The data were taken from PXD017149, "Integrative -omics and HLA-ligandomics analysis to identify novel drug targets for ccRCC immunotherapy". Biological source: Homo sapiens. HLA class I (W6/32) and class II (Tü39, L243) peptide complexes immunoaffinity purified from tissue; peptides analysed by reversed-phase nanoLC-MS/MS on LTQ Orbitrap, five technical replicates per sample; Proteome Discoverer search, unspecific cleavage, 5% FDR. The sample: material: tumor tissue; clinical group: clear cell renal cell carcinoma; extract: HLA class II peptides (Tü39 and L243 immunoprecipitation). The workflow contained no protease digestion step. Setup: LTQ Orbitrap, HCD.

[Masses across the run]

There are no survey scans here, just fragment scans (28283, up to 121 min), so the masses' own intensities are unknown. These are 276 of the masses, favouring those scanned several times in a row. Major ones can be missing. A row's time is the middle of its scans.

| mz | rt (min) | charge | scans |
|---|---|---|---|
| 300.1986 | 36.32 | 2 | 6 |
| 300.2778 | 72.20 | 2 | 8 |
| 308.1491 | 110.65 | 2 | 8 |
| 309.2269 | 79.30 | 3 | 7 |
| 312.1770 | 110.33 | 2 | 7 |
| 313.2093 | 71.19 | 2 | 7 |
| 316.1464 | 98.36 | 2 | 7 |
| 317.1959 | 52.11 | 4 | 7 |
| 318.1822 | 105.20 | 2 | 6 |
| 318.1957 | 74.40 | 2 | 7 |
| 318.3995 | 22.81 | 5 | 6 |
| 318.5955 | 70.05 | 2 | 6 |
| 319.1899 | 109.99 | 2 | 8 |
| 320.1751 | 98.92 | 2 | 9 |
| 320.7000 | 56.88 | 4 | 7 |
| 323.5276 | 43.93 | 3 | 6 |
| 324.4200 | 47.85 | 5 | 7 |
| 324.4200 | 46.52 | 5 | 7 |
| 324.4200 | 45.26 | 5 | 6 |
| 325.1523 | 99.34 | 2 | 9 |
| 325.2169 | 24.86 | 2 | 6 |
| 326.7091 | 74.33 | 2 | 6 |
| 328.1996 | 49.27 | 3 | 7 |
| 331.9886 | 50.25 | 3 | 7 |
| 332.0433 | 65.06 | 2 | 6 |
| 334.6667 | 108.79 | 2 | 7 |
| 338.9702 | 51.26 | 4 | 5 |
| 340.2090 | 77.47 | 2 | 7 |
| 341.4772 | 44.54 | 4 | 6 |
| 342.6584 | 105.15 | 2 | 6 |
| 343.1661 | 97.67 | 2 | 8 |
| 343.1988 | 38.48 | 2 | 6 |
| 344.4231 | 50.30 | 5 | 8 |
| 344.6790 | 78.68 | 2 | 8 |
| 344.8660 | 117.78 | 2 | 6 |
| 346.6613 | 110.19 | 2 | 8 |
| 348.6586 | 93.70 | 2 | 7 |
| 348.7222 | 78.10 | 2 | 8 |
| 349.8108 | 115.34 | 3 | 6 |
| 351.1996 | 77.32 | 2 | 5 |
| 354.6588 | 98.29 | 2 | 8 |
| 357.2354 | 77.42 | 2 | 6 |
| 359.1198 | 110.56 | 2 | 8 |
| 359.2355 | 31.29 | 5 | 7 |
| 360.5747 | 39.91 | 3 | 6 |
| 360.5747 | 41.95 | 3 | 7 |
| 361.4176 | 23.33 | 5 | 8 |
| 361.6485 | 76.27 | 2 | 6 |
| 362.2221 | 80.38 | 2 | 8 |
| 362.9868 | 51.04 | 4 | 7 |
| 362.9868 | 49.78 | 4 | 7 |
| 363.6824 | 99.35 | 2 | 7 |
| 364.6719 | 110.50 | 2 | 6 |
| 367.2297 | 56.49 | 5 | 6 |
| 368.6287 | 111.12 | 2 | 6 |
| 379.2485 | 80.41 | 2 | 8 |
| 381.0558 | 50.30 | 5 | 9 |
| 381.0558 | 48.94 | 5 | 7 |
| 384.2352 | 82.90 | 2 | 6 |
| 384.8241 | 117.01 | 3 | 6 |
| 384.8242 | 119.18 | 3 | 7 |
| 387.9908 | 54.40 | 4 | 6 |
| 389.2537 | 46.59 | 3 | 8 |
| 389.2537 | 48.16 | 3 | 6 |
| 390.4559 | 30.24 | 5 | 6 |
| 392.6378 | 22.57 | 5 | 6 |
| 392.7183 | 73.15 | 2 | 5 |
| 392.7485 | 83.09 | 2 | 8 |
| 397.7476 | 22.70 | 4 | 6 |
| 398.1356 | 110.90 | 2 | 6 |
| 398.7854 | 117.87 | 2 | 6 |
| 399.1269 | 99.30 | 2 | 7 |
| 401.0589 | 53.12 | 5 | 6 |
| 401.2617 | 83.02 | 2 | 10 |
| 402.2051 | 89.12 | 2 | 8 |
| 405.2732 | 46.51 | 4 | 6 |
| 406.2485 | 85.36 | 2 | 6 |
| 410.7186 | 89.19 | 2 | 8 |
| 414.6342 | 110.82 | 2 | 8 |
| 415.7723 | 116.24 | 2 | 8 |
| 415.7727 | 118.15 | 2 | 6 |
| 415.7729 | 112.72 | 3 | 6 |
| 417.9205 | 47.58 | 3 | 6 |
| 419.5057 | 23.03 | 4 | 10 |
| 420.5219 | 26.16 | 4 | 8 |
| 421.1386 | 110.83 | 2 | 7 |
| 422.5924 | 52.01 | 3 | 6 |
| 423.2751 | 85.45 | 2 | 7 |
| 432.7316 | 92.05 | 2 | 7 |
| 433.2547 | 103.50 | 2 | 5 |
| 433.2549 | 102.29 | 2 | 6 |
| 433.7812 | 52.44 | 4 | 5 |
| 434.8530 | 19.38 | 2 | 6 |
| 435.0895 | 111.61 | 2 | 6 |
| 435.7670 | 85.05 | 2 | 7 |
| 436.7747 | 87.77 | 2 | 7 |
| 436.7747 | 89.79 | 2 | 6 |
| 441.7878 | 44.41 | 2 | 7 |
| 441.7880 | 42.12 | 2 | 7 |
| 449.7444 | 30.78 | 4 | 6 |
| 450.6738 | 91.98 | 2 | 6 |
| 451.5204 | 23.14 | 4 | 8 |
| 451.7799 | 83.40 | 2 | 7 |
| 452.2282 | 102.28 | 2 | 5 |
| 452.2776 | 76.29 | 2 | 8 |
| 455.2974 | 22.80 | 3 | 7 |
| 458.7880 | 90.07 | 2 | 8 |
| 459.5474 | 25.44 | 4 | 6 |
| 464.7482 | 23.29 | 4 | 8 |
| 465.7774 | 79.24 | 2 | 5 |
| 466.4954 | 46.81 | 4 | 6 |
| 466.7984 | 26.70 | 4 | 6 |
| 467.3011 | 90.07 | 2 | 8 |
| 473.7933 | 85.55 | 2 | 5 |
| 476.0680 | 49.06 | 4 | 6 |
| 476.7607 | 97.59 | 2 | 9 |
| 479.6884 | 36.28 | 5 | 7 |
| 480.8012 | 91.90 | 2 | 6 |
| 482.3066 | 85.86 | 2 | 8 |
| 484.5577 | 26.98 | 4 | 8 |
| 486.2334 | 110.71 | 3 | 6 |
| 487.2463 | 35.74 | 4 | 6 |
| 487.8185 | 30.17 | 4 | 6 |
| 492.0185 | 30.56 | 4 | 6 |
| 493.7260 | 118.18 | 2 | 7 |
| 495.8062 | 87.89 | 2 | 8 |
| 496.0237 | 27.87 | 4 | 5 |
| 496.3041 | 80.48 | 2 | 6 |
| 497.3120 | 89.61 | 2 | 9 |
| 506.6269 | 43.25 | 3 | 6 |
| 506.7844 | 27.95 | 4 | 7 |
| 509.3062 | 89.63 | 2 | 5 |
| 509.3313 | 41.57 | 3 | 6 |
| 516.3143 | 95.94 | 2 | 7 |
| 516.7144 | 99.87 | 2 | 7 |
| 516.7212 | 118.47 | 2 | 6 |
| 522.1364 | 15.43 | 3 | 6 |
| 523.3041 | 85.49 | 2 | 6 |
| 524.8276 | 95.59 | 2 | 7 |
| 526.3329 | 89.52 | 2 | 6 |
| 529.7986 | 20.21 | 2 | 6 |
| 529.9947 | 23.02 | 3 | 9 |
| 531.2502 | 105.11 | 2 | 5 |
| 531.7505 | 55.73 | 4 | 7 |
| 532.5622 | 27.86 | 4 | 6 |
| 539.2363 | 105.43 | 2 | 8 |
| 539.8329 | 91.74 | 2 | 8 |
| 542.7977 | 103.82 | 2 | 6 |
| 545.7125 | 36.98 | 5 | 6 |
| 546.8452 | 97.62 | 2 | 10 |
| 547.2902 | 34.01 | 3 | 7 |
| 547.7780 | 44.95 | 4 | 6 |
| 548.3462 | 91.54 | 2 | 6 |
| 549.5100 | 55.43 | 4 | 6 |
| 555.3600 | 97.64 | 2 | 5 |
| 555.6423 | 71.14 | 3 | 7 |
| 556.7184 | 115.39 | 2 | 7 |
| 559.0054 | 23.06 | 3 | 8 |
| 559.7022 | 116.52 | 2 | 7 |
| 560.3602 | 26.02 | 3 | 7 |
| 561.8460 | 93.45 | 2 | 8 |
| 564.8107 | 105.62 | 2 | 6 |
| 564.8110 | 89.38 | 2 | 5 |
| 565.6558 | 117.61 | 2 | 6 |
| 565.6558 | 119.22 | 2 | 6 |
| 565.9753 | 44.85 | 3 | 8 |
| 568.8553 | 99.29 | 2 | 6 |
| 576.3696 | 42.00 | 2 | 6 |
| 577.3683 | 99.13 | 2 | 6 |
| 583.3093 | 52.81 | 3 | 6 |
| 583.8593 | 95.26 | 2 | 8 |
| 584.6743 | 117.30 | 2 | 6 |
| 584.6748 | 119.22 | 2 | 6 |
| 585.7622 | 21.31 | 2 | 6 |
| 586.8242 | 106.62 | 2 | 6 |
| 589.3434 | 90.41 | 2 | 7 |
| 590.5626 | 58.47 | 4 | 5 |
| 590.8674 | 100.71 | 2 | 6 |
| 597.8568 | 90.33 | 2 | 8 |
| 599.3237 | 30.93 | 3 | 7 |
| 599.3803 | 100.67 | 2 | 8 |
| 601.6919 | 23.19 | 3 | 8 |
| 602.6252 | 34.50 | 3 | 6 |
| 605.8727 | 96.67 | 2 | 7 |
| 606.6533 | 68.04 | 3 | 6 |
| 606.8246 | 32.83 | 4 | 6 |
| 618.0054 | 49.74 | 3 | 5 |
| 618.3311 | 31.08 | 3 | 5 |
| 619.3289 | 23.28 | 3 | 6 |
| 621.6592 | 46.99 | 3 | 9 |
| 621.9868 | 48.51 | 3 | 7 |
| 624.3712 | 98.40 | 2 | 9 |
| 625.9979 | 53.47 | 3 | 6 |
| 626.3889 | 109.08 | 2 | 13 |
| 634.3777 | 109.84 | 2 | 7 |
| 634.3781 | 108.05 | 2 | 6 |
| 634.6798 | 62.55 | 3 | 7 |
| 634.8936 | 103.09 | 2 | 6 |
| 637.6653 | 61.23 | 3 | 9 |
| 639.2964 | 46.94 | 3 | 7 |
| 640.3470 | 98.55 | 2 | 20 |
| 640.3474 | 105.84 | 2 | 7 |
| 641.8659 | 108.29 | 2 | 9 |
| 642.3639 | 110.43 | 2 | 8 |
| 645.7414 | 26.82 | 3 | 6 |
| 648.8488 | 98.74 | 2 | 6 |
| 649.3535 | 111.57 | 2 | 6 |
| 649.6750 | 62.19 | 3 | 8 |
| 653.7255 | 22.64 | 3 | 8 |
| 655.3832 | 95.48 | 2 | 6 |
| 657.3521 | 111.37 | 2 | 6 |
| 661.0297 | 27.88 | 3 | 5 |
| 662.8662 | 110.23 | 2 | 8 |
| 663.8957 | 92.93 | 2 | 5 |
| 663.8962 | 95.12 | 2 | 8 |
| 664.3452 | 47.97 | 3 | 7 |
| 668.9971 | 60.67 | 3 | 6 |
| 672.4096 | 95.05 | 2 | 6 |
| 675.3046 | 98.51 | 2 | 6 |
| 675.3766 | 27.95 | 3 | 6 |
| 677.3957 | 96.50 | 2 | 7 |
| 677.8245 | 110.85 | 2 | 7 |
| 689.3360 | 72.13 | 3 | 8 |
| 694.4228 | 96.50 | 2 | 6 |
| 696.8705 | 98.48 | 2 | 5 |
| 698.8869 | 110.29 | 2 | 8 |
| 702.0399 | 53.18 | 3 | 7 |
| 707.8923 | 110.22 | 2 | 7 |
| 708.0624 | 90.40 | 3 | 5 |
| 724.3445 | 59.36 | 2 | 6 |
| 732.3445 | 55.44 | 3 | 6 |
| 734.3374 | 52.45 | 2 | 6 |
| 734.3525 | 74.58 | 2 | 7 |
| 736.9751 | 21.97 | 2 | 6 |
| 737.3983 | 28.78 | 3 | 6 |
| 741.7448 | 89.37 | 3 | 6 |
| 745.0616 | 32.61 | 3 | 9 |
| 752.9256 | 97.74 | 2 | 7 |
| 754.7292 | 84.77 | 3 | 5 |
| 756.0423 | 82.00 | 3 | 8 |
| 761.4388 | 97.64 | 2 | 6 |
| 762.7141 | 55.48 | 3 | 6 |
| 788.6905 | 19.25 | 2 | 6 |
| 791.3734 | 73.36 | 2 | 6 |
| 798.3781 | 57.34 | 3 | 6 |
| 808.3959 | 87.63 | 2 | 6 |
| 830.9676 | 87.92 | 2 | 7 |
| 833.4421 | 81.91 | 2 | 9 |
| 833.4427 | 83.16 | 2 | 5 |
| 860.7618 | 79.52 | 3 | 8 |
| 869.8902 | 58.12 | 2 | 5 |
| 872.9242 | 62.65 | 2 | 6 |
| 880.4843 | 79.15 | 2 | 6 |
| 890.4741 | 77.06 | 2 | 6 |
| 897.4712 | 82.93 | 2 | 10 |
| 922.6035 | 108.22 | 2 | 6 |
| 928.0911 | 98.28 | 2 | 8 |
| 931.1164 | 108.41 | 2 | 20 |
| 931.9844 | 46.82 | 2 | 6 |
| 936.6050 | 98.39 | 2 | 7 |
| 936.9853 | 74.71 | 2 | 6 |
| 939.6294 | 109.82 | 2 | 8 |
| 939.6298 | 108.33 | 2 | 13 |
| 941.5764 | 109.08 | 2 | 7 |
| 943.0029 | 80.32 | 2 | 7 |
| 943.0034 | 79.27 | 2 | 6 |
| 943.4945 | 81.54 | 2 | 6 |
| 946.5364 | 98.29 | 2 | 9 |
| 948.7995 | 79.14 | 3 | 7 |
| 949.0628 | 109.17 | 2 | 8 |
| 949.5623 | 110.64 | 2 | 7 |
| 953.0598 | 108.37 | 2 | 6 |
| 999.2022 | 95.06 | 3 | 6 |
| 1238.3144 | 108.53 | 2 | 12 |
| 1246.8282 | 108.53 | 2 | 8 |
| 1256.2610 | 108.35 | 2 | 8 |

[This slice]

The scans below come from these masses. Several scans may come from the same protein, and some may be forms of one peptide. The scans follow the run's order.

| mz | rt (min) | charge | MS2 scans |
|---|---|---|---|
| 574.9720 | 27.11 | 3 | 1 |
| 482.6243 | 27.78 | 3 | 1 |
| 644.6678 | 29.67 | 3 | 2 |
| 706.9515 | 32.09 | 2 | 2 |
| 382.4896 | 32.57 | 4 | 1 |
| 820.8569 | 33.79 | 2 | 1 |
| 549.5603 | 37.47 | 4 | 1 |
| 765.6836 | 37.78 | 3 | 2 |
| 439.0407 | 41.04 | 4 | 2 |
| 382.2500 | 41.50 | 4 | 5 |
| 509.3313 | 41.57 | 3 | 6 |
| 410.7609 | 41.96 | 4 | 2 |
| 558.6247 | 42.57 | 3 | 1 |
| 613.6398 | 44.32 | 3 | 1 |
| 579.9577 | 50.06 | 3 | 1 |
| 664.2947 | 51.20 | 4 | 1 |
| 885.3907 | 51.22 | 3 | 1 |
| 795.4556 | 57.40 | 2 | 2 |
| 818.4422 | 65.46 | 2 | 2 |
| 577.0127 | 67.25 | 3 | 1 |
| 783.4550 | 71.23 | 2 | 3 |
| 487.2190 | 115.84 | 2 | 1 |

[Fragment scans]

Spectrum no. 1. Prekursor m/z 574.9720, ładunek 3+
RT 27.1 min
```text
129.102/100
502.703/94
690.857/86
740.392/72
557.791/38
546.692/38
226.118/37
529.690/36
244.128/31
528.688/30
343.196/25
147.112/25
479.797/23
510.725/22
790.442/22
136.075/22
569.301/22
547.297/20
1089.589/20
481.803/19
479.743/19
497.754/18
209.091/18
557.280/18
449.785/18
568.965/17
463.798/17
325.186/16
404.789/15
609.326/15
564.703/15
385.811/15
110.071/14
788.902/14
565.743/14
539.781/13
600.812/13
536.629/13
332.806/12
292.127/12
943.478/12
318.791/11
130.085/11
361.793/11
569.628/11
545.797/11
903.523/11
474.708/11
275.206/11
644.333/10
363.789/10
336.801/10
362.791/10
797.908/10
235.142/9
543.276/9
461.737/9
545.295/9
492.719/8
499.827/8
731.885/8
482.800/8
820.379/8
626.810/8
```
Marked peaks:
| m/z | ion |
|---|---|
| 129.102 | y1-H2O |
| 130.085 | y1-NH3 |
| 136.075 | imm. Y |
| 147.112 | y1 |
| 226.118 | b2-H2O |
| 244.128 | b2 |
| 275.206 | y2 |
| 325.186 | b3-H2O |
| 343.196 | b3 |
| 536.629 | y13 3+ |
| 545.295 | y9 2+ |
| 545.797 | y9 2+ isotope |
| 568.965 | parent-H2O 3+ |
| 569.301 | parent-NH3 3+ |
| 600.812 | y10-NH3 2+ |
| 609.326 | y10 2+ |
| 690.857 | y11 2+ |
| 731.885 | y12-NH3 2+ |
| 740.392 | y12 2+ |
| 788.902 | b13 2+ |
| 790.442 | y6 |
| 820.379 | b7 |
| 903.523 | y7 |
| 1089.589 | y9 |
Likeliest peptide: DKVYQGEITEREKK (99%)
Protein: Inter-alpha-trypsin inhibitor heavy chain H5 (ITIH5, Q86UX2)

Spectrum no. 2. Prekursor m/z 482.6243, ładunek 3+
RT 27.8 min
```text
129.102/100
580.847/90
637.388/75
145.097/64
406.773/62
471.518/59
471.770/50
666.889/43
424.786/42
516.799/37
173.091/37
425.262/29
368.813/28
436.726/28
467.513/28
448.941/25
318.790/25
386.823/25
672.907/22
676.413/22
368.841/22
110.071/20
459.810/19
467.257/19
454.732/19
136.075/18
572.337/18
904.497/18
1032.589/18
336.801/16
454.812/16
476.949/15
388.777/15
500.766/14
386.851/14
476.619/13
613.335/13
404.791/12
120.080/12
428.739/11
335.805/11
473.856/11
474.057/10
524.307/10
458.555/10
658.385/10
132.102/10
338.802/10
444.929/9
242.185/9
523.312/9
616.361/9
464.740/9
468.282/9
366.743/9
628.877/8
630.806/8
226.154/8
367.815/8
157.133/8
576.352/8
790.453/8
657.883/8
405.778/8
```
Marked peaks:
| m/z | ion |
|---|---|
| 132.102 | y1 |
| 136.075 | imm. Y |
| 145.097 | a2 |
| 173.091 | b2 |
| 425.262 | y10 3+ |
| 448.941 | y11 3+ |
| 476.619 | parent-H2O 3+ |
| 476.949 | parent-NH3 3+ |
| 516.799 | y8 2+ |
| 572.337 | y9-NH3 2+ |
| 576.352 | b10 2+ |
| 580.847 | y9 2+ |
| 628.877 | y10-NH3 2+ |
| 637.388 | y10 2+ |
| 657.883 | b11 2+ |
| 658.385 | b11 2+ isotope |
| 672.907 | y11 2+ |
| 676.413 | y5 |
| 790.453 | y6 |
| 904.497 | y7 |
| 1032.589 | y8 |
Likeliest peptide: TAIKKNNPRKYL (99%)
Protein: Y-box-binding protein 1 (YBX1, P67809) (or a close relative)

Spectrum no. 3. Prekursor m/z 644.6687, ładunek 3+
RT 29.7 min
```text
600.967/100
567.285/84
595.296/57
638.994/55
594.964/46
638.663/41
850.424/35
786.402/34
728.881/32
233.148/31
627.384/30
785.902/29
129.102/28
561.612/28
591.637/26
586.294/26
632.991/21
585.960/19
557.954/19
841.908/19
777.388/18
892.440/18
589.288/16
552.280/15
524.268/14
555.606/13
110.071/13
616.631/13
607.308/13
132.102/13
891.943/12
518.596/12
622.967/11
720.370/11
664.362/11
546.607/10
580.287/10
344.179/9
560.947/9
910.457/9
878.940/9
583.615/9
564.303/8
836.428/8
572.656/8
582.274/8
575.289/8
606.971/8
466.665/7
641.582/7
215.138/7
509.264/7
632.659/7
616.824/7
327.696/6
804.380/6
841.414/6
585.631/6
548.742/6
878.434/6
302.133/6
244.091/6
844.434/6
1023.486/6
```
Marked peaks:
| m/z | ion |
|---|---|
| 132.102 | y1 |
| 215.138 | y2-H2O |
| 233.148 | y2 |
| 327.696 | b5 2+ |
| 344.179 | y3-H2O |
| 564.303 | b9 2+ |
| 575.289 | y10 2+ |
| 638.663 | parent-H2O 3+ |
| 638.994 | parent-NH3 3+ |
| 664.362 | b11 2+ |
| 720.370 | b12-NH3 2+ |
| 728.881 | b12 2+ |
| 777.388 | b13-NH3 2+ |
| 785.902 | b13 2+ |
| 786.402 | b13 2+ isotope |
| 841.414 | b14-H2O 2+ |
| 841.908 | b14-NH3 2+ |
| 850.424 | b14 2+ |
| 891.943 | b15-H2O 2+ |
| 892.440 | b15-NH3 2+ |
Likeliest peptide: NARRRESEKSLENETL (99%)
Protein: Eukaryotic translation initiation factor 4B (EIF4B, P23588)

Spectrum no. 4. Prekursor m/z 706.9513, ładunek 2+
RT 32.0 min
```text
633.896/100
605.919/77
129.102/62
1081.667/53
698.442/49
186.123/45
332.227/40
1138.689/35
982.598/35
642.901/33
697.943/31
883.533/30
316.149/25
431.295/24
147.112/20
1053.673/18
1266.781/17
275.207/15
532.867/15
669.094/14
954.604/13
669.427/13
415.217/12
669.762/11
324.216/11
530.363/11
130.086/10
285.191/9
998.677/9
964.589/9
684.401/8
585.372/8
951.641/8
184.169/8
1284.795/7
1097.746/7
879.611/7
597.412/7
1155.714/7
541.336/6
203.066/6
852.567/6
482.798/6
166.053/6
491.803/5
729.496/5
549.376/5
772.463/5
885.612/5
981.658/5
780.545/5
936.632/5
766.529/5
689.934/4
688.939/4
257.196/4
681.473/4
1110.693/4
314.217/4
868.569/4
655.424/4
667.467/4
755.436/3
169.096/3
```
Marked peaks:
| m/z | ion |
|---|---|
| 129.102 | y1-H2O |
| 130.086 | y1-NH3 |
| 147.112 | y1 |
| 186.123 | int. GK |
| 203.066 | b2 |
| 257.196 | y2-H2O |
| 275.207 | y2 |
| 285.191 | int. VGK |
| 314.217 | y3-H2O |
| 316.149 | b3 |
| 332.227 | y3 |
| 415.217 | b4 |
| 431.295 | y4 |
| 482.798 | b9-H2O 2+ |
| 491.803 | b9 2+ |
| 530.363 | y5 |
| 541.336 | b10 2+ |
| 549.376 | y10 2+ |
| 605.919 | y11 2+ |
| 633.896 | b12 2+ |
| 684.401 | b6 |
| 697.943 | parent-H2O 2+ |
| 698.442 | parent-H2O 2+ isotope |
| 729.496 | y7 |
| 755.436 | b7 |
| 868.569 | y8-NH3 |
| 883.533 | b8 |
| 954.604 | a9 |
| 964.589 | b9-H2O |
| 981.658 | y9-NH3 |
| 982.598 | b9 |
| 998.677 | y9 |
| 1053.673 | a10 |
| 1081.667 | b10 |
| 1097.746 | y10 |
| 1110.693 | a11 |
| 1138.689 | b11 |
| 1266.781 | b12 |
Likeliest peptide: SDIVIRAKVVGKK (99%)
Protein: Metalloproteinase inhibitor 3 (TIMP3, P35625)

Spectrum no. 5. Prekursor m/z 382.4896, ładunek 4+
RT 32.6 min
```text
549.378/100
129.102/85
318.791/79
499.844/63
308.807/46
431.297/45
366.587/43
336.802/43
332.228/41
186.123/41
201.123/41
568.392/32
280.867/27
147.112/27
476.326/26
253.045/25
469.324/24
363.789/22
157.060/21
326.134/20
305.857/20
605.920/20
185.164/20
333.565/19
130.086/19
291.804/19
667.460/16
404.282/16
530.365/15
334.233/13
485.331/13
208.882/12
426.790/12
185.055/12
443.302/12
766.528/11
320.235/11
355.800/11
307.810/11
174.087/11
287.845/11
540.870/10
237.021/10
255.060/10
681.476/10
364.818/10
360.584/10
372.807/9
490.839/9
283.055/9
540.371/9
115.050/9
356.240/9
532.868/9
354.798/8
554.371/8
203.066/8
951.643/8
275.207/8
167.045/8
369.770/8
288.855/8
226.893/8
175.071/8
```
Relative to scan 4, this peptide measures about 114.04 Da heavier. The peaks in common include scan 4's y1, y2, y3, y4, y5, y10 2+ and y11 2+.
Marked peaks:
| m/z | ion |
|---|---|
| 129.102 | y1-H2O |
| 130.086 | y1-NH3 |
| 147.112 | y1 |
| 174.087 | a2 |
| 185.055 | b2-NH3 |
| 275.207 | y2 |
| 332.228 | y3 |
| 333.565 | y9 3+ |
| 356.240 | int. RAK |
| 366.587 | y10 3+ |
| 404.282 | y11 3+ |
| 431.297 | y4 |
| 443.302 | y8 2+ |
| 469.324 | int. IRAK |
| 499.844 | y9 2+ |
| 530.365 | y5 |
| 540.870 | y10-NH3 2+ |
| 549.378 | y10 2+ |
| 605.920 | y11 2+ |
Likeliest peptide: NSDIVIRAKVVGKK (99%)
Protein: Metalloproteinase inhibitor 3 (TIMP3, P35625)

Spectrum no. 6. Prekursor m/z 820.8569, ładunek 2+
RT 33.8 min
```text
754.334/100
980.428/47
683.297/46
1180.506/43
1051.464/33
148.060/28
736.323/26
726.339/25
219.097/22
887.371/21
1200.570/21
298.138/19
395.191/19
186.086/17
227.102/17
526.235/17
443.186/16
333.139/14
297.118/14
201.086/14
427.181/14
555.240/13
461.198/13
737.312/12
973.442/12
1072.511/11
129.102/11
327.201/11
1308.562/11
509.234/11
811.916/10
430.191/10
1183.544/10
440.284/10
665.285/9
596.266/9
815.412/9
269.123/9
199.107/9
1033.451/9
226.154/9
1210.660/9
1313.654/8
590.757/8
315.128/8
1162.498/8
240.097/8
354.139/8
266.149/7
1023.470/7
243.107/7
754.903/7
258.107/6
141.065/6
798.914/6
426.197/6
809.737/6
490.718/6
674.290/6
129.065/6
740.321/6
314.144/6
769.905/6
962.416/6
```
Marked peaks:
| m/z | ion |
|---|---|
| 129.065 | int. GA |
| 148.060 | y1 |
| 186.086 | int. QG |
| 199.107 | int. PE-CO |
| 201.086 | y2-H2O |
| 219.097 | y2 |
| 227.102 | int. PE |
| 243.107 | int. QGG |
| 258.107 | y3-H2O |
| 266.149 | b3 |
| 298.138 | int. PAE |
| 314.144 | int. QGGA |
| 315.128 | y4-H2O |
| 333.139 | y4 |
| 395.191 | b4 |
| 427.181 | int. PEAE |
| 443.186 | y5-H2O |
| 461.198 | y5 |
| 509.234 | b5 |
| 555.240 | int. PEAEQ |
| 596.266 | b6 |
| 665.285 | b7-H2O |
| 683.297 | b7 |
| 726.339 | a8 |
| 736.323 | b8-H2O |
| 737.312 | b8-NH3 |
| 754.334 | b8 |
| 887.371 | y9 |
| 962.416 | b10-H2O |
| 980.428 | b10 |
| 1023.470 | a11 |
| 1033.451 | b11-H2O |
| 1051.464 | b11 |
| 1162.498 | b12-H2O |
| 1180.506 | b12 |
| 1308.562 | b13 |
Likeliest peptide: PPAENSSAPEAEQGGAE (99%)
Protein: Y-box-binding protein 1 (YBX1, P67809)

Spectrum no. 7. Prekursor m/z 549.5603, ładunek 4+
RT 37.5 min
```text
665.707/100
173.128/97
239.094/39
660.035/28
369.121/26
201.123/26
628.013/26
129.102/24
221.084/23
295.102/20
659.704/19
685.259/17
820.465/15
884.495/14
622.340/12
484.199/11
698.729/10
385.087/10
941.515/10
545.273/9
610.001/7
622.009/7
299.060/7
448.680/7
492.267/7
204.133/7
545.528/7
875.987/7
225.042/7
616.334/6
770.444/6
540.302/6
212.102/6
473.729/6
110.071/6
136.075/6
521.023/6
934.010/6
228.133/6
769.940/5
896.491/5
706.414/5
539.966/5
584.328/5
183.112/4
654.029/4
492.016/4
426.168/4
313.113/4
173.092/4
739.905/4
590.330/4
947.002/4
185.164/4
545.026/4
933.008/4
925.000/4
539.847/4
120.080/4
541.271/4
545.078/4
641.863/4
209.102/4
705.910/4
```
Marked peaks:
| m/z | ion |
|---|---|
| 120.080 | imm. F |
| 129.102 | y1-H2O |
| 136.075 | imm. Y |
| 173.128 | a2 |
| 183.112 | b2-H2O |
| 201.123 | b2 |
| 204.133 | y2 |
| 228.133 | int. IN |
| 622.009 | b15 3+ |
| 622.340 | b15 3+ isotope |
| 628.013 | y15 3+ |
| 641.863 | y10 2+ |
| 665.707 | y16 3+ |
| 698.729 | y17 3+ |
| 705.910 | y11 2+ |
| 706.414 | y11 2+ isotope |
| 769.940 | y12 2+ |
| 770.444 | y12 2+ isotope |
| 820.465 | y13 2+ |
| 875.987 | y14-NH3 2+ |
| 884.495 | y14 2+ |
| 933.008 | y15-NH3 2+ |
| 941.515 | y15 2+ |
Likeliest peptide: TVINQTQKENLRKFYKGK (90%)
Protein: Large ribosomal subunit protein uL29 (RPL35, P42766)

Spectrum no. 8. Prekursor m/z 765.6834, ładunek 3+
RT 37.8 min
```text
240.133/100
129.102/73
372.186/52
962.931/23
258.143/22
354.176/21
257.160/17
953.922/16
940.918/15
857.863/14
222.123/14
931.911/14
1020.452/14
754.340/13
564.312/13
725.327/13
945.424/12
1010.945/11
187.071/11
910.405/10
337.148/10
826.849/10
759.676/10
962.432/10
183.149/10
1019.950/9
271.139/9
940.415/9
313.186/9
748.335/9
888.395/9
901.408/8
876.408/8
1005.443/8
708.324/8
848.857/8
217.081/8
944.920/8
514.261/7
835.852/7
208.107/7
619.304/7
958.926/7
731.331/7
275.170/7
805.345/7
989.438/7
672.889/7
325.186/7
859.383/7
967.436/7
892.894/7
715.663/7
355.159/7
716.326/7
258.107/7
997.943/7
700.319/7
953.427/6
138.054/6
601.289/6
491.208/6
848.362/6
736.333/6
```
Marked peaks:
| m/z | ion |
|---|---|
| 240.133 | b2-H2O |
| 258.107 | y2-NH3 |
| 258.143 | b2 |
| 354.176 | y3-H2O |
| 355.159 | y3-NH3 |
| 372.186 | y3 |
| 564.312 | b5-H2O |
| 754.340 | y6-H2O |
| 759.676 | parent-H2O 3+ |
| 848.362 | y15-H2O 2+ |
| 848.857 | y15-NH3 2+ |
| 901.408 | y7 |
| 940.415 | b9-H2O |
| 953.427 | b17-H2O 2+ |
| 953.922 | b17-NH3 2+ |
| 962.432 | b17 2+ |
| 1010.945 | b18 2+ |
Likeliest peptide: KEPRAGSCETSFTEDREPQE-[-0.9840] (60%) / anything else (40%)
Protein: Synapse differentiation-inducing gene protein 1-like (SYNDIG1L, A6NDD5), if the peptide is right

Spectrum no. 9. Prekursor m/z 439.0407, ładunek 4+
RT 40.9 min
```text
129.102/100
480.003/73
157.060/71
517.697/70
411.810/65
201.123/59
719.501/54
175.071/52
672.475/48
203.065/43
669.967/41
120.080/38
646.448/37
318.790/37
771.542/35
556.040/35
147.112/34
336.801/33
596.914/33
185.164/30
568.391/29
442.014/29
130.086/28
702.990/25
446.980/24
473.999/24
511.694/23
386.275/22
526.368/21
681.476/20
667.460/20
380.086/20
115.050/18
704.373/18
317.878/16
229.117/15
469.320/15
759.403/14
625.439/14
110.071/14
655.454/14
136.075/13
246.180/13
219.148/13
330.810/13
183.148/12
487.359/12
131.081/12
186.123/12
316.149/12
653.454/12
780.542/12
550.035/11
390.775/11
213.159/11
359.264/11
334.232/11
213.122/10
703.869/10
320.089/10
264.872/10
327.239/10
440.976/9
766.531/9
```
Relative to scan 4, the neutral mass is about 340.25 Da heavier. Recurring here: that scan's b2, b3 and y1. Moved by the same mass, divided by the ion's charge: that scan's y3 to 672.475 (y6 here), y4 to 771.542 (y7 here), y10 2+ to 719.501 (y13 2+ here).
Marked peaks:
| m/z | ion |
|---|---|
| 129.102 | y1-H2O |
| 130.086 | y1-NH3 |
| 147.112 | y1 |
| 175.071 | a2 |
| 203.065 | b2 |
| 246.180 | y2 |
| 316.149 | b3 |
| 327.239 | int. KVV |
| 359.264 | y3 |
| 386.275 | y7 2+ |
| 446.980 | y12 3+ |
| 469.320 | int. IRAK |
| 480.003 | y13 3+ |
| 487.359 | y4 |
| 517.697 | y14 3+ |
| 556.040 | y15 3+ |
| 655.454 | y6-NH3 |
| 669.967 | y12 2+ |
| 672.475 | y6 |
| 719.501 | y13 2+ |
| 771.542 | y7 |
Likeliest peptide: SDIVIRAKVVGKKLVK (99%)
Protein: Metalloproteinase inhibitor 3 (TIMP3, P35625)

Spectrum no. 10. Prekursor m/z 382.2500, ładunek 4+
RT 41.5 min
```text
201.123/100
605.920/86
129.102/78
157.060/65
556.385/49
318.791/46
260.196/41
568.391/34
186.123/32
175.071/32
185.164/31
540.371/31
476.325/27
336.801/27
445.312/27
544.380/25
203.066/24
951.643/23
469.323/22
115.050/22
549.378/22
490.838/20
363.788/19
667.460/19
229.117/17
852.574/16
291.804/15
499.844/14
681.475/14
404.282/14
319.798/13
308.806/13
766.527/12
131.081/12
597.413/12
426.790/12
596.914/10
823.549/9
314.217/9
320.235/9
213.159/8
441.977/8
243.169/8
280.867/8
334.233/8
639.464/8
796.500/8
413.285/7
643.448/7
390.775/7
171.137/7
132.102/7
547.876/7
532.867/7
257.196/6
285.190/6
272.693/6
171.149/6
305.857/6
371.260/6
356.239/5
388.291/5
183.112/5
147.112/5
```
Compared with scan 4, this peptide measures about 113.08 Da heavier. Recurring here: that scan's b2. Moved by the same mass: that scan's y1 to 260.196 (y2 here), y2 to 388.291 (y3 here), y3 to 445.312 (y4 here), y4 to 544.380 (y5 here), y5 to 643.448 (y6 here).
Marked peaks:
| m/z | ion |
|---|---|
| 132.102 | y1 |
| 175.071 | a2 |
| 203.066 | b2 |
| 243.169 | y2-NH3 |
| 260.196 | y2 |
| 272.693 | y5 2+ |
| 285.190 | int. VGK |
| 314.217 | int. GKK |
| 356.239 | int. RAK |
| 371.260 | y10 3+ |
| 388.291 | y3 |
| 404.282 | y11 3+ |
| 413.285 | int. VGKK |
| 441.977 | y12 3+ |
| 445.312 | y4 |
| 469.323 | int. IRAK |
| 499.844 | y9 2+ |
| 544.380 | y5 |
| 547.876 | y10-NH3 2+ |
| 556.385 | y10 2+ |
| 605.920 | y11 2+ |
| 643.448 | y6 |
Likeliest peptide: SDIVIRAKVVGKKL (99%)
Protein: Metalloproteinase inhibitor 3 (TIMP3, P35625)

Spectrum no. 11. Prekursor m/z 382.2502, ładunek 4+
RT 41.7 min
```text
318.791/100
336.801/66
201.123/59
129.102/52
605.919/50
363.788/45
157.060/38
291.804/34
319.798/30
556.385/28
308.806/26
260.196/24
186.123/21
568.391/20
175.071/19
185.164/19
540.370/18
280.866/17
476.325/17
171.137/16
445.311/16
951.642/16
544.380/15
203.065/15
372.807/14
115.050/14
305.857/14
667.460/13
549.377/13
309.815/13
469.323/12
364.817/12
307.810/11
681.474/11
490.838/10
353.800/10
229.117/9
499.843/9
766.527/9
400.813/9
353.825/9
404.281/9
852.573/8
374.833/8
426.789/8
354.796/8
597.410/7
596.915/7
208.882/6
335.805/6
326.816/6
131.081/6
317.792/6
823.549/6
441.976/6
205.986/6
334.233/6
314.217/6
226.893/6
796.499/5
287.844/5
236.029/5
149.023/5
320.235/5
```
Same precursor as scan 10 and at about the same time. The peaks in common include that scan's y2, y4, y5, y9 2+, y10 2+, y11 2+, y11 3+ and y12 3+.
Marked peaks:
| m/z | ion |
|---|---|
| 175.071 | a2 |
| 203.065 | b2 |
| 260.196 | y2 |
| 404.281 | y11 3+ |
| 441.976 | y12 3+ |
| 445.311 | y4 |
| 499.843 | y9 2+ |
| 544.380 | y5 |
| 556.385 | y10 2+ |
| 597.410 | y11-NH3 2+ |
| 605.919 | y11 2+ |
Likeliest peptide: SDIVIRAKVVGKKL (99%)
Protein: Metalloproteinase inhibitor 3 (TIMP3, P35625)

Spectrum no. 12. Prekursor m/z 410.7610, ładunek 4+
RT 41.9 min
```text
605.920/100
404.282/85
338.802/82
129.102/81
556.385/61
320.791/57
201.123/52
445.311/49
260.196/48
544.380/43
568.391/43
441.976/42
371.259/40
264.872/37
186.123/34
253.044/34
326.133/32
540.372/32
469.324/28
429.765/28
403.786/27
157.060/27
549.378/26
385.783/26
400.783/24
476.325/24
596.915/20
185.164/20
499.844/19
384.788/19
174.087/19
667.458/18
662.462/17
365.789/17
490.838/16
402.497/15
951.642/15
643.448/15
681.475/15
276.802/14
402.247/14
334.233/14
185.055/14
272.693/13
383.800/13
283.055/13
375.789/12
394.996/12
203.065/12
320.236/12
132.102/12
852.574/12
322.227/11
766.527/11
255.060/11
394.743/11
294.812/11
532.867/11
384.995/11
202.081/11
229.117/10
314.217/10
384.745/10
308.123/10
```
Against scan 5, this peptide measures about 113.09 Da heavier. Moved by the same mass, divided by the ion's charge: scan 5's y1 to 260.196 (y2 here), y3 to 445.311 (y4 here), y4 to 544.380 (y5 here), y5 to 643.448 (y6 here), y8 2+ to 499.844 (y9 2+ here).
Marked peaks:
| m/z | ion |
|---|---|
| 132.102 | y1 |
| 174.087 | a2 |
| 185.055 | b2-NH3 |
| 202.081 | b2 |
| 260.196 | y2 |
| 272.693 | y5 2+ |
| 314.217 | int. GKK |
| 322.227 | y6 2+ |
| 371.259 | y10 3+ |
| 404.282 | y11 3+ |
| 441.976 | y12 3+ |
| 445.311 | y4 |
| 469.324 | int. IRAK |
| 499.844 | y9 2+ |
| 544.380 | y5 |
| 556.385 | y10 2+ |
| 605.920 | y11 2+ |
| 643.448 | y6 |
| 662.462 | y12 2+ |
Likeliest peptide: NSDIVIRAKVVGKKL (99%)
Protein: Metalloproteinase inhibitor 3 (TIMP3, P35625)

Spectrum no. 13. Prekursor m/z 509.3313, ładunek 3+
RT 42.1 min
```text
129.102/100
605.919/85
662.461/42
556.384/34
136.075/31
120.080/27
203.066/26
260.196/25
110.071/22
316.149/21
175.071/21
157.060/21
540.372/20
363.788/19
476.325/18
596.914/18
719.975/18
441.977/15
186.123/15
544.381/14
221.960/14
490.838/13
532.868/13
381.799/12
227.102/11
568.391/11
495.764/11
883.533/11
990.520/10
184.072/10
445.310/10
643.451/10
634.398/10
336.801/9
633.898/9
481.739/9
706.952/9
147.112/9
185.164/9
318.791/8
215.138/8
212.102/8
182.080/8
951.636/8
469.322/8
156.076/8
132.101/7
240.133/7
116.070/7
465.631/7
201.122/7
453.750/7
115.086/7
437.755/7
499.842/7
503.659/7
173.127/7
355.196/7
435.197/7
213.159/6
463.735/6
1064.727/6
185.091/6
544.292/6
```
The same neutral mass as scan 11, at another charge and at about the same time. Recurring here: that scan's b2, y2, y4, y5, y9 2+, y10 2+, y11 2+ and y12 3+.
Marked peaks:
| m/z | ion |
|---|---|
| 132.101 | y1 |
| 175.071 | a2 |
| 203.066 | b2 |
| 260.196 | y2 |
| 316.149 | b3 |
| 441.977 | y12 3+ |
| 445.310 | y4 |
| 469.322 | int. IRAK |
| 499.842 | y9 2+ |
| 503.659 | parent-NH3 3+ |
| 544.381 | y5 |
| 556.384 | y10 2+ |
| 605.919 | y11 2+ |
| 633.898 | b12 2+ |
| 634.398 | b12 2+ isotope |
| 643.451 | y6 |
| 662.461 | y12 2+ |
| 719.975 | y13 2+ |
| 883.533 | b8 |
Likeliest peptide: SDIVIRAKVVGKKL (99%)
Protein: Metalloproteinase inhibitor 3 (TIMP3, P35625)

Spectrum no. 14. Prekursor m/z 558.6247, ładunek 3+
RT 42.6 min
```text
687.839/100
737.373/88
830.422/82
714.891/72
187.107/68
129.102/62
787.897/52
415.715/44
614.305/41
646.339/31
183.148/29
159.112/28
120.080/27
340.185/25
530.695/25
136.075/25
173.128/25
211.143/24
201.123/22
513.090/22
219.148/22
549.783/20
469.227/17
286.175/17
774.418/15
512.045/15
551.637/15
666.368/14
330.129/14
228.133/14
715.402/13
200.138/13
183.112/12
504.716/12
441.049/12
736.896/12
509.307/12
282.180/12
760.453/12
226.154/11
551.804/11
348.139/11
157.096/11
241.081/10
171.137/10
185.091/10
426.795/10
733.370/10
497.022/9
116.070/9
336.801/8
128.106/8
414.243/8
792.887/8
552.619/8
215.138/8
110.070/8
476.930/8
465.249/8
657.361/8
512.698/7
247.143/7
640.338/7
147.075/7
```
Marked peaks:
| m/z | ion |
|---|---|
| 120.080 | imm. F |
| 173.128 | a2 |
| 183.112 | b2-H2O |
| 201.123 | b2 |
| 282.180 | b3-H2O |
| 414.243 | y4 |
| 549.783 | y10 2+ |
| 552.619 | parent-H2O 3+ |
| 614.305 | y11 2+ |
| 640.338 | y6 |
| 687.839 | y12 2+ |
| 737.373 | y13 2+ |
| 787.897 | y14 2+ |
Likeliest peptide: VTVFENSRTPEAAPR (99%)
Protein: FYVE, RhoGEF and PH domain-containing protein 2 (FGD2, Q7Z6J4)

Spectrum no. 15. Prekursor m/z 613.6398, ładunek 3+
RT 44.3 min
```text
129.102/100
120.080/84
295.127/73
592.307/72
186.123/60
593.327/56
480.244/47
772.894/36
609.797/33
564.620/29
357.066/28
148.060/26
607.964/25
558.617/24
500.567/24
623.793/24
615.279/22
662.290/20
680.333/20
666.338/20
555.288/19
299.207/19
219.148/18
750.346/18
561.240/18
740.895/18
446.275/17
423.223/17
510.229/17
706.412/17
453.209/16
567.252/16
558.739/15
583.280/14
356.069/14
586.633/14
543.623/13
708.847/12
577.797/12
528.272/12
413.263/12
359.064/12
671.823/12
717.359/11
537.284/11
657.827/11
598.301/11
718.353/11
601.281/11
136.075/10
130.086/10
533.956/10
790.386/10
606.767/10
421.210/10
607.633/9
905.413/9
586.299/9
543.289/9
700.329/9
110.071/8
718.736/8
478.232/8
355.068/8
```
Marked peaks:
| m/z | ion |
|---|---|
| 120.080 | imm. F |
| 148.060 | y1 |
| 186.123 | int. GK |
| 295.127 | y2 |
| 299.207 | int. LGK |
| 423.223 | y3 |
| 446.275 | int. LGKF |
| 453.209 | b8 2+ |
| 480.244 | y4 |
| 510.229 | b9 2+ |
| 558.739 | b10-NH3 2+ |
| 561.240 | b5 |
| 567.252 | b10 2+ |
| 592.307 | parent-CH4SO 3+ |
| 593.327 | y5 |
| 607.633 | parent-H2O 3+ |
| 607.964 | parent-NH3 3+ |
| 615.279 | b11-NH3 2+ |
| 623.793 | b11 2+ |
| 662.290 | b6 |
| 671.823 | b12-NH3 2+ |
| 680.333 | b12 2+ |
| 700.329 | b13-NH3 2+ |
| 706.412 | y6 |
| 708.847 | b13 2+ |
| 772.894 | b14 2+ |
| 790.386 | b7 |
| 905.413 | b8 |
Likeliest peptide: GERAM[+15.9949]TKDNNLLGKFE (99%)
Protein: Heat shock cognate 71 kDa protein (HSPA8, P11142)

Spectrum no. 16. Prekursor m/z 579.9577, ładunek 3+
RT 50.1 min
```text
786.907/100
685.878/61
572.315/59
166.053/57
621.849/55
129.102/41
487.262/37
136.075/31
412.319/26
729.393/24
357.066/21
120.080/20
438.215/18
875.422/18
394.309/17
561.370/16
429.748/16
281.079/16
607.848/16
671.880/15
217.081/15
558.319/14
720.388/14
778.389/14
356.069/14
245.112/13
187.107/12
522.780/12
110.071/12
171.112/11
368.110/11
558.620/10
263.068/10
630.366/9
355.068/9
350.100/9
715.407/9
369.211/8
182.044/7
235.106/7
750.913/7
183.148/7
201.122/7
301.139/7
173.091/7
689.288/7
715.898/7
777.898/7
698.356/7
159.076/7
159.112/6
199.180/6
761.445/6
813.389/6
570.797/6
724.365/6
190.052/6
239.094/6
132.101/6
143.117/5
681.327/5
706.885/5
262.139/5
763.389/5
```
Marked peaks:
| m/z | ion |
|---|---|
| 120.080 | imm. F |
| 143.117 | int. IG-CO |
| 166.053 | y1 |
| 171.112 | int. IG |
| 199.180 | a2 |
| 217.081 | y2-CH4SO |
| 263.068 | y2-H2O |
| 281.079 | y2 |
| 350.100 | y3-H2O |
| 368.110 | y3 |
| 429.748 | b7 2+ |
| 487.262 | b8 2+ |
| 522.780 | b9 2+ |
| 558.620 | parent-CH4SO 3+ |
| 572.315 | b10 2+ |
| 621.849 | b11 2+ |
| 685.878 | b12 2+ |
| 720.388 | b13-H2O 2+ |
| 729.393 | b13 2+ |
| 777.898 | b14-H2O 2+ |
| 778.389 | b14-NH3 2+ |
| 786.907 | b14 2+ |
Likeliest peptide: LIGRRFDDAVVQSDM[+15.9949] (99%)
Protein: Heat shock cognate 71 kDa protein (HSPA8, P11142)

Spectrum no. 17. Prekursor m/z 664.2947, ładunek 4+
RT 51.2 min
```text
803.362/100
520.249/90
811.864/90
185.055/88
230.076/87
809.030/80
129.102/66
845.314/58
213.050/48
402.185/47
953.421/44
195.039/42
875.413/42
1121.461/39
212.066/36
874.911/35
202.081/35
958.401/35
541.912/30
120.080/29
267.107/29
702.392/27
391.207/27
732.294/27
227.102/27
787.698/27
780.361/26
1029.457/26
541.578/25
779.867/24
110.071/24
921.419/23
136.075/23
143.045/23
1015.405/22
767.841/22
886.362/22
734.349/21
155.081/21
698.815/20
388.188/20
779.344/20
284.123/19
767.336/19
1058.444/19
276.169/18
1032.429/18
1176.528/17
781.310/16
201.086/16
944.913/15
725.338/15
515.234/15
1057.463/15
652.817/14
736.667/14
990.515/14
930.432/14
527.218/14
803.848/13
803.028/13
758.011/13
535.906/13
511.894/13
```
Marked peaks:
| m/z | ion |
|---|---|
| 110.071 | imm. H |
| 120.080 | imm. F |
| 136.075 | imm. Y |
| 155.081 | int. PG |
| 201.086 | y2-H2O |
| 202.081 | a2 |
| 212.066 | b2-H2O |
| 213.050 | b2-NH3 |
| 227.102 | int. EP |
| 230.076 | b2 |
| 267.107 | int. HE |
| 276.169 | int. FK |
| 284.123 | int. EPG |
| 391.207 | int. PGVH |
| 520.249 | int. PGVHE |
| 527.218 | y5 |
| 541.578 | y14 3+ |
| 541.912 | y14 3+ isotope |
| 698.815 | y12 2+ |
| 732.294 | b7-NH3 |
| 779.867 | y14-CH4SO 2+ |
| 809.030 | y22 3+ |
| 811.864 | y14 2+ |
| 845.314 | y8 |
| 886.362 | b9-NH3 |
| 921.419 | y17-CH4SO 2+ |
| 944.913 | y17-NH3 2+ |
| 953.421 | y17 2+ |
| 958.401 | y9 |
| 1015.405 | b10-NH3 |
| 1032.429 | b10 |
| 1057.463 | y10-CH4SO |
| 1121.461 | y10 |
Likeliest peptide: DNPGVHEPGEPEFKYIGNM[+15.9949]HGNEA (90%)
Protein: Carboxypeptidase E (CPE, P16870)

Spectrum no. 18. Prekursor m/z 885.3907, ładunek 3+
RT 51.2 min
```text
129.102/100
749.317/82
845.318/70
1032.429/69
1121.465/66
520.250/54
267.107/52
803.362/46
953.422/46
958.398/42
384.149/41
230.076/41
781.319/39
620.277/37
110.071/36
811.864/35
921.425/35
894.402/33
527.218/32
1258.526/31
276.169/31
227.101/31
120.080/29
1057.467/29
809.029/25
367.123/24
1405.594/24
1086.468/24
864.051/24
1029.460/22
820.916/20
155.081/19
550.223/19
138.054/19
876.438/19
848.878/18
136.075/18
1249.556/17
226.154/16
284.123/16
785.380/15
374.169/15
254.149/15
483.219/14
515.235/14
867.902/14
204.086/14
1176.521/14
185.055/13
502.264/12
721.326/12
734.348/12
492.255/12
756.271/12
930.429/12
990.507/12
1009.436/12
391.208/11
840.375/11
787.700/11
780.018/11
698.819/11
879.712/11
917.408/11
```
The same neutral mass as scan 17, in a different charge state and at about the same time. Shared peaks include that scan's y5, y8, y9, y10, y12 2+, y14 2+, y17 2+ and y22 3+.
Marked peaks:
| m/z | ion |
|---|---|
| 110.071 | imm. H |
| 120.080 | imm. F |
| 136.075 | imm. Y |
| 155.081 | int. PG |
| 227.101 | int. EP |
| 230.076 | b2 |
| 254.149 | int. PGV |
| 267.107 | int. HE |
| 276.169 | int. FK |
| 284.123 | int. EPG |
| 367.123 | b4-NH3 |
| 374.169 | int. PEF |
| 384.149 | b4 |
| 391.208 | int. PGVH |
| 483.219 | b5 |
| 502.264 | int. PEFK |
| 520.250 | int. PGVHE |
| 527.218 | y5 |
| 620.277 | b6 |
| 698.819 | y12 2+ |
| 721.326 | a7 |
| 749.317 | b7 |
| 781.319 | y8-CH4SO |
| 809.029 | y22 3+ |
| 811.864 | y14 2+ |
| 840.375 | b15-NH3 2+ |
| 845.318 | y8 |
| 848.878 | b15 2+ |
| 864.051 | parent-CH4SO 3+ |
| 879.712 | parent-NH3 3+ |
| 894.402 | y9-CH4SO |
| 921.425 | y17-CH4SO 2+ |
| 953.422 | y17 2+ |
| 958.398 | y9 |
| 1009.436 | y18-NH3 2+ |
| 1032.429 | b10 |
| 1057.467 | y10-CH4SO |
| 1086.468 | y19 2+ |
| 1121.465 | y10 |
| 1249.556 | y11 |
| 1258.526 | b12 |
| 1405.594 | b13 |
Likeliest peptide: DNPGVHEPGEPEFKYIGNM[+15.9949]HGNEA (99%)
Protein: Carboxypeptidase E (CPE, P16870)

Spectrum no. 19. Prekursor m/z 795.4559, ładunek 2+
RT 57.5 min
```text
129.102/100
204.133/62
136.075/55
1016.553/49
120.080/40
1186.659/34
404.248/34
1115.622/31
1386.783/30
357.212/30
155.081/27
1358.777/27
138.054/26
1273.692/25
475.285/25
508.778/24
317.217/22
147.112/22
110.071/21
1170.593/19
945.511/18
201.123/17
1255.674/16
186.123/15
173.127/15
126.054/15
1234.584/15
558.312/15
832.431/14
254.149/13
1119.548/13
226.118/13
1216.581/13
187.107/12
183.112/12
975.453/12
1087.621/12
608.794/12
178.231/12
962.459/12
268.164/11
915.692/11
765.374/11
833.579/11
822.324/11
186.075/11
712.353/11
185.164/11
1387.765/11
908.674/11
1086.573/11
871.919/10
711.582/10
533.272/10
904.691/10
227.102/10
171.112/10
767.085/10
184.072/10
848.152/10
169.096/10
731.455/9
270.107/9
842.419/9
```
Marked peaks:
| m/z | ion |
|---|---|
| 129.102 | y1-H2O |
| 136.075 | imm. Y |
| 147.112 | y1 |
| 155.081 | int. GP |
| 171.112 | b2 |
| 173.127 | int. SL-CO |
| 183.112 | int. SL-H2O |
| 186.123 | y2-H2O |
| 187.107 | y2-NH3 |
| 201.123 | int. SL |
| 204.133 | y2 |
| 317.217 | y3 |
| 404.248 | y4 |
| 475.285 | y5 |
| 508.778 | b10 2+ |
| 558.312 | b11 2+ |
| 832.431 | b8 |
| 945.511 | b9 |
| 1016.553 | b10 |
| 1087.621 | a11 |
| 1115.622 | b11 |
| 1186.659 | b12 |
| 1255.674 | b13-H2O |
| 1273.692 | b13 |
| 1358.777 | a14 |
| 1386.783 | b14 |
Likeliest peptide: IGGPRSYTIAVASLGK (99%)
Protein: Alpha-galactosidase A (GLA, P06280)

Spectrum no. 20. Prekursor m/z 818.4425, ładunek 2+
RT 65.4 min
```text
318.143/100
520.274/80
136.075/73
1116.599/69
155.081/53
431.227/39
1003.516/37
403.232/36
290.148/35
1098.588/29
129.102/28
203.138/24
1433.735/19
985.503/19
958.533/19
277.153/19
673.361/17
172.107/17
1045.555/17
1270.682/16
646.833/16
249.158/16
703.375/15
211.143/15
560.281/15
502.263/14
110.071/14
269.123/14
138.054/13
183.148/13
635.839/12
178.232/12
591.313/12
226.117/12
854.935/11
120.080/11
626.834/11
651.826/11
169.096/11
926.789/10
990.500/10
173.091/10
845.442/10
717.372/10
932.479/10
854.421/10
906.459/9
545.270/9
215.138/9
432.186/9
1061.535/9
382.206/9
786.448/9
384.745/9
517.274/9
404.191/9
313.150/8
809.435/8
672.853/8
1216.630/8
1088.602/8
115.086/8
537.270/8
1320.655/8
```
Marked peaks:
| m/z | ion |
|---|---|
| 136.075 | imm. Y |
| 183.148 | a2 |
| 203.138 | y2 |
| 211.143 | b2 |
| 226.117 | int. APG |
| 269.123 | int. PGN |
| 313.150 | int. SAPG |
| 318.143 | int. PGY |
| 382.206 | b4 |
| 431.227 | int. PGYL |
| 432.186 | int. PGNY |
| 517.274 | a5 |
| 520.274 | y5 |
| 545.270 | b5 |
| 560.281 | int. PGNYK |
| 591.313 | y6 |
| 626.834 | b13-H2O 2+ |
| 635.839 | b13 2+ |
| 673.361 | b6 |
| 717.372 | b14 2+ |
| 786.448 | b7 |
| 809.435 | parent-H2O 2+ |
| 958.533 | b9 |
| 1045.555 | b10 |
| 1088.602 | a11 |
| 1098.588 | b11-H2O |
| 1116.599 | b11 |
| 1270.682 | b13 |
| 1433.735 | b14 |
Likeliest peptide: IPGNYKLTASAPGYLA (99%)
Protein: Carboxypeptidase E (CPE, P16870)

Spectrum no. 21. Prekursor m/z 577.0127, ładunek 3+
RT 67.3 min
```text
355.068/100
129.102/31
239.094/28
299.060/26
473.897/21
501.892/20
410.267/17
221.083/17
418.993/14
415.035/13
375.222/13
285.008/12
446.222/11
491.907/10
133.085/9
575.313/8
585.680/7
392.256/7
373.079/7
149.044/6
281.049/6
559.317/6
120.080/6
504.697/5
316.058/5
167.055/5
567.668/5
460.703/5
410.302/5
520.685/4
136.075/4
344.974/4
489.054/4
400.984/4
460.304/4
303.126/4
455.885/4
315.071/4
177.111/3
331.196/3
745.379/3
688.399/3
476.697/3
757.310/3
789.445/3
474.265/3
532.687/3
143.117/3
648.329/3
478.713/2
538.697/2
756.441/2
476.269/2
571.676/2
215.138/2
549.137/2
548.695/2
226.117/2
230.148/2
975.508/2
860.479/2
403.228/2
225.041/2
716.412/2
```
Marked peaks:
| m/z | ion |
|---|---|
| 143.117 | a2 |
| 403.228 | y3 |
| 474.265 | y4 |
| 575.313 | y5 |
| 688.399 | y6 |
| 789.445 | y7 |
| 860.479 | y8 |
| 975.508 | y9 |
Likeliest peptide: GLKTILKDATLTALDR (90%)
Protein: Trifunctional enzyme subunit alpha, mitochondrial (HADHA, P40939)

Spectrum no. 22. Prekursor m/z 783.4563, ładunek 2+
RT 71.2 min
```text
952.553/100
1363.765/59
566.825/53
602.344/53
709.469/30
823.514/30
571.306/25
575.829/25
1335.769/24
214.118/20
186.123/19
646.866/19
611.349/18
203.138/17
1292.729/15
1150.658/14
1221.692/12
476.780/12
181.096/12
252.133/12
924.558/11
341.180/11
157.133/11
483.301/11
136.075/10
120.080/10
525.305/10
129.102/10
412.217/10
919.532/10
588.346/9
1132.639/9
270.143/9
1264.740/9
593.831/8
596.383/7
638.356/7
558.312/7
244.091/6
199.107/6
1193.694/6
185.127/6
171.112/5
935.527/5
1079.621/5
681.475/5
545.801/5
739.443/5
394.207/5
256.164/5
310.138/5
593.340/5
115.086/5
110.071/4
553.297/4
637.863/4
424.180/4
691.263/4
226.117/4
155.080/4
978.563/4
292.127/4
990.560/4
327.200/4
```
Marked peaks:
| m/z | ion |
|---|---|
| 171.112 | int. PT-CO |
| 181.096 | int. PT-H2O |
| 185.127 | y2-H2O |
| 186.123 | a2 |
| 199.107 | int. PT |
| 203.138 | y2 |
| 214.118 | b2 |
| 244.091 | int. NE |
| 252.133 | int. PTA-H2O |
| 256.164 | y3-H2O |
| 270.143 | int. PTA |
| 327.200 | b3 |
| 341.180 | int. PTAA |
| 412.217 | int. PTAAA |
| 476.780 | b8 2+ |
| 483.301 | b4 |
| 525.305 | b9 2+ |
| 566.825 | b10-H2O 2+ |
| 575.829 | b10 2+ |
| 596.383 | b5 |
| 602.344 | b11-H2O 2+ |
| 611.349 | b11 2+ |
| 637.863 | b12-H2O 2+ |
| 638.356 | b12-NH3 2+ |
| 646.866 | b12 2+ |
| 681.475 | a6 |
| 709.469 | b6 |
| 823.514 | b7 |
| 924.558 | a8 |
| 935.527 | b8-NH3 |
| 952.553 | b8 |
| 1132.639 | b10-H2O |
| 1150.658 | b10 |
| 1193.694 | a11 |
| 1221.692 | b11 |
| 1264.740 | a12 |
| 1292.729 | b12 |
| 1335.769 | y13-NH3 |
| 1363.765 | b13 |
Likeliest peptide: NVLRIINEPTAAAIA (99%)
Protein: Heat shock cognate 71 kDa protein (HSPA8, P11142) (or a close relative)

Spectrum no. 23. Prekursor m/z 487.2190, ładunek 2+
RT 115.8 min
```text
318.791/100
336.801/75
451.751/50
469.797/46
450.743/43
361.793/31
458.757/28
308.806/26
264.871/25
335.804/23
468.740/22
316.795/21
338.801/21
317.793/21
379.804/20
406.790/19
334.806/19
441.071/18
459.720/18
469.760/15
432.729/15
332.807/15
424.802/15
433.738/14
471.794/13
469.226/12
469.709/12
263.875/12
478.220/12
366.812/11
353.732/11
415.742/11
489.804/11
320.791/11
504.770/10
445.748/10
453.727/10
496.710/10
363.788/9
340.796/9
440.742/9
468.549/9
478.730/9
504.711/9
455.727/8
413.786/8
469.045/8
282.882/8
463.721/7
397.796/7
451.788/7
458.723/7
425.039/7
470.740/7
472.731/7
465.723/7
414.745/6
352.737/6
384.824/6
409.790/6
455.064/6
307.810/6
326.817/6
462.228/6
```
Marked peaks: no ion series assigned
Likeliest peptide: no peptide assigned

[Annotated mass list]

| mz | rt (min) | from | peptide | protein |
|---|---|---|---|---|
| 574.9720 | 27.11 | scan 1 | DKVYQGEITEREKK | ITIH5 |
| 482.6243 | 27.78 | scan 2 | TAIKKNNPRKYL | YBX1 (or a close relative) |
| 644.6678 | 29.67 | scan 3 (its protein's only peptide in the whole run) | NARRRESEKSLENETL | EIF4B (rests on one peptide) |
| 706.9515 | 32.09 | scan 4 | SDIVIRAKVVGKK | TIMP3 |
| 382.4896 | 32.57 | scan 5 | NSDIVIRAKVVGKK | TIMP3 |
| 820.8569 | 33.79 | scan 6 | PPAENSSAPEAEQGGAE | YBX1 |
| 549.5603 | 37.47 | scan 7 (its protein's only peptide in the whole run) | TVINQTQKENLRKFYKGK | RPL35 (rests on one peptide) |
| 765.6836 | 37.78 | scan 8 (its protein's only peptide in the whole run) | KEPRAGSCETSFTEDREPQE-[-0.9840] (uncertain) | SYNDIG1L, if the peptide is right (rests on one peptide) |
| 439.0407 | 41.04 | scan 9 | SDIVIRAKVVGKKLVK | TIMP3 |
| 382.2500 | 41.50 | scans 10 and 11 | SDIVIRAKVVGKKL | TIMP3 |
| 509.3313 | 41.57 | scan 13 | SDIVIRAKVVGKKL | TIMP3 |
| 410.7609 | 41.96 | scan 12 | NSDIVIRAKVVGKKL | TIMP3 |
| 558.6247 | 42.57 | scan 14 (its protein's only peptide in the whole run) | VTVFENSRTPEAAPR | FGD2 (rests on one peptide) |
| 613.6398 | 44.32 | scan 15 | GERAM[+15.9949]TKDNNLLGKFE | HSPA8 |
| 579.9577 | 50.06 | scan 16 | LIGRRFDDAVVQSDM[+15.9949] | HSPA8 |
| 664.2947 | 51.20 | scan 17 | DNPGVHEPGEPEFKYIGNM[+15.9949]HGNEA | CPE |
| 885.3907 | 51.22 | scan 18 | DNPGVHEPGEPEFKYIGNM[+15.9949]HGNEA | CPE |
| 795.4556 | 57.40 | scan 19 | IGGPRSYTIAVASLGK | GLA |
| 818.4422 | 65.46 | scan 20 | IPGNYKLTASAPGYLA | CPE |
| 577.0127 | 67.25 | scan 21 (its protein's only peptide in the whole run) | GLKTILKDATLTALDR | HADHA (rests on one peptide) |
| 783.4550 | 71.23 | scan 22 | NVLRIINEPTAAAIA | HSPA8 (or a close relative) |
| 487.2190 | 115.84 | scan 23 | unknown | - |

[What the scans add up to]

- Scans 2 and 6: 2 peptides of Y-box-binding protein 1 (YBX1, P67809). These scans cover residues 89-100 and 308-324 of its 324 residues. 1 of the peptides could also come from a close relative.
- Scans 4, 5, 9, 10, 11, 12 and 13: 5 peptides of Metalloproteinase inhibitor 3 (TIMP3, P35625). These scans cover residues 37-53 of its 211 residues.
- Scans 15, 16 and 22: 3 peptides of Heat shock cognate 71 kDa protein (HSPA8, P11142). These scans cover residues 73-87, 168-182 and 445-460 of its 646 residues. 1 of the peptides could also come from a close relative.
- Scans 17, 18 and 20: 2 peptides of Carboxypeptidase E (CPE, P16870). These scans cover residues 95-118 and 415-430 of its 476 residues.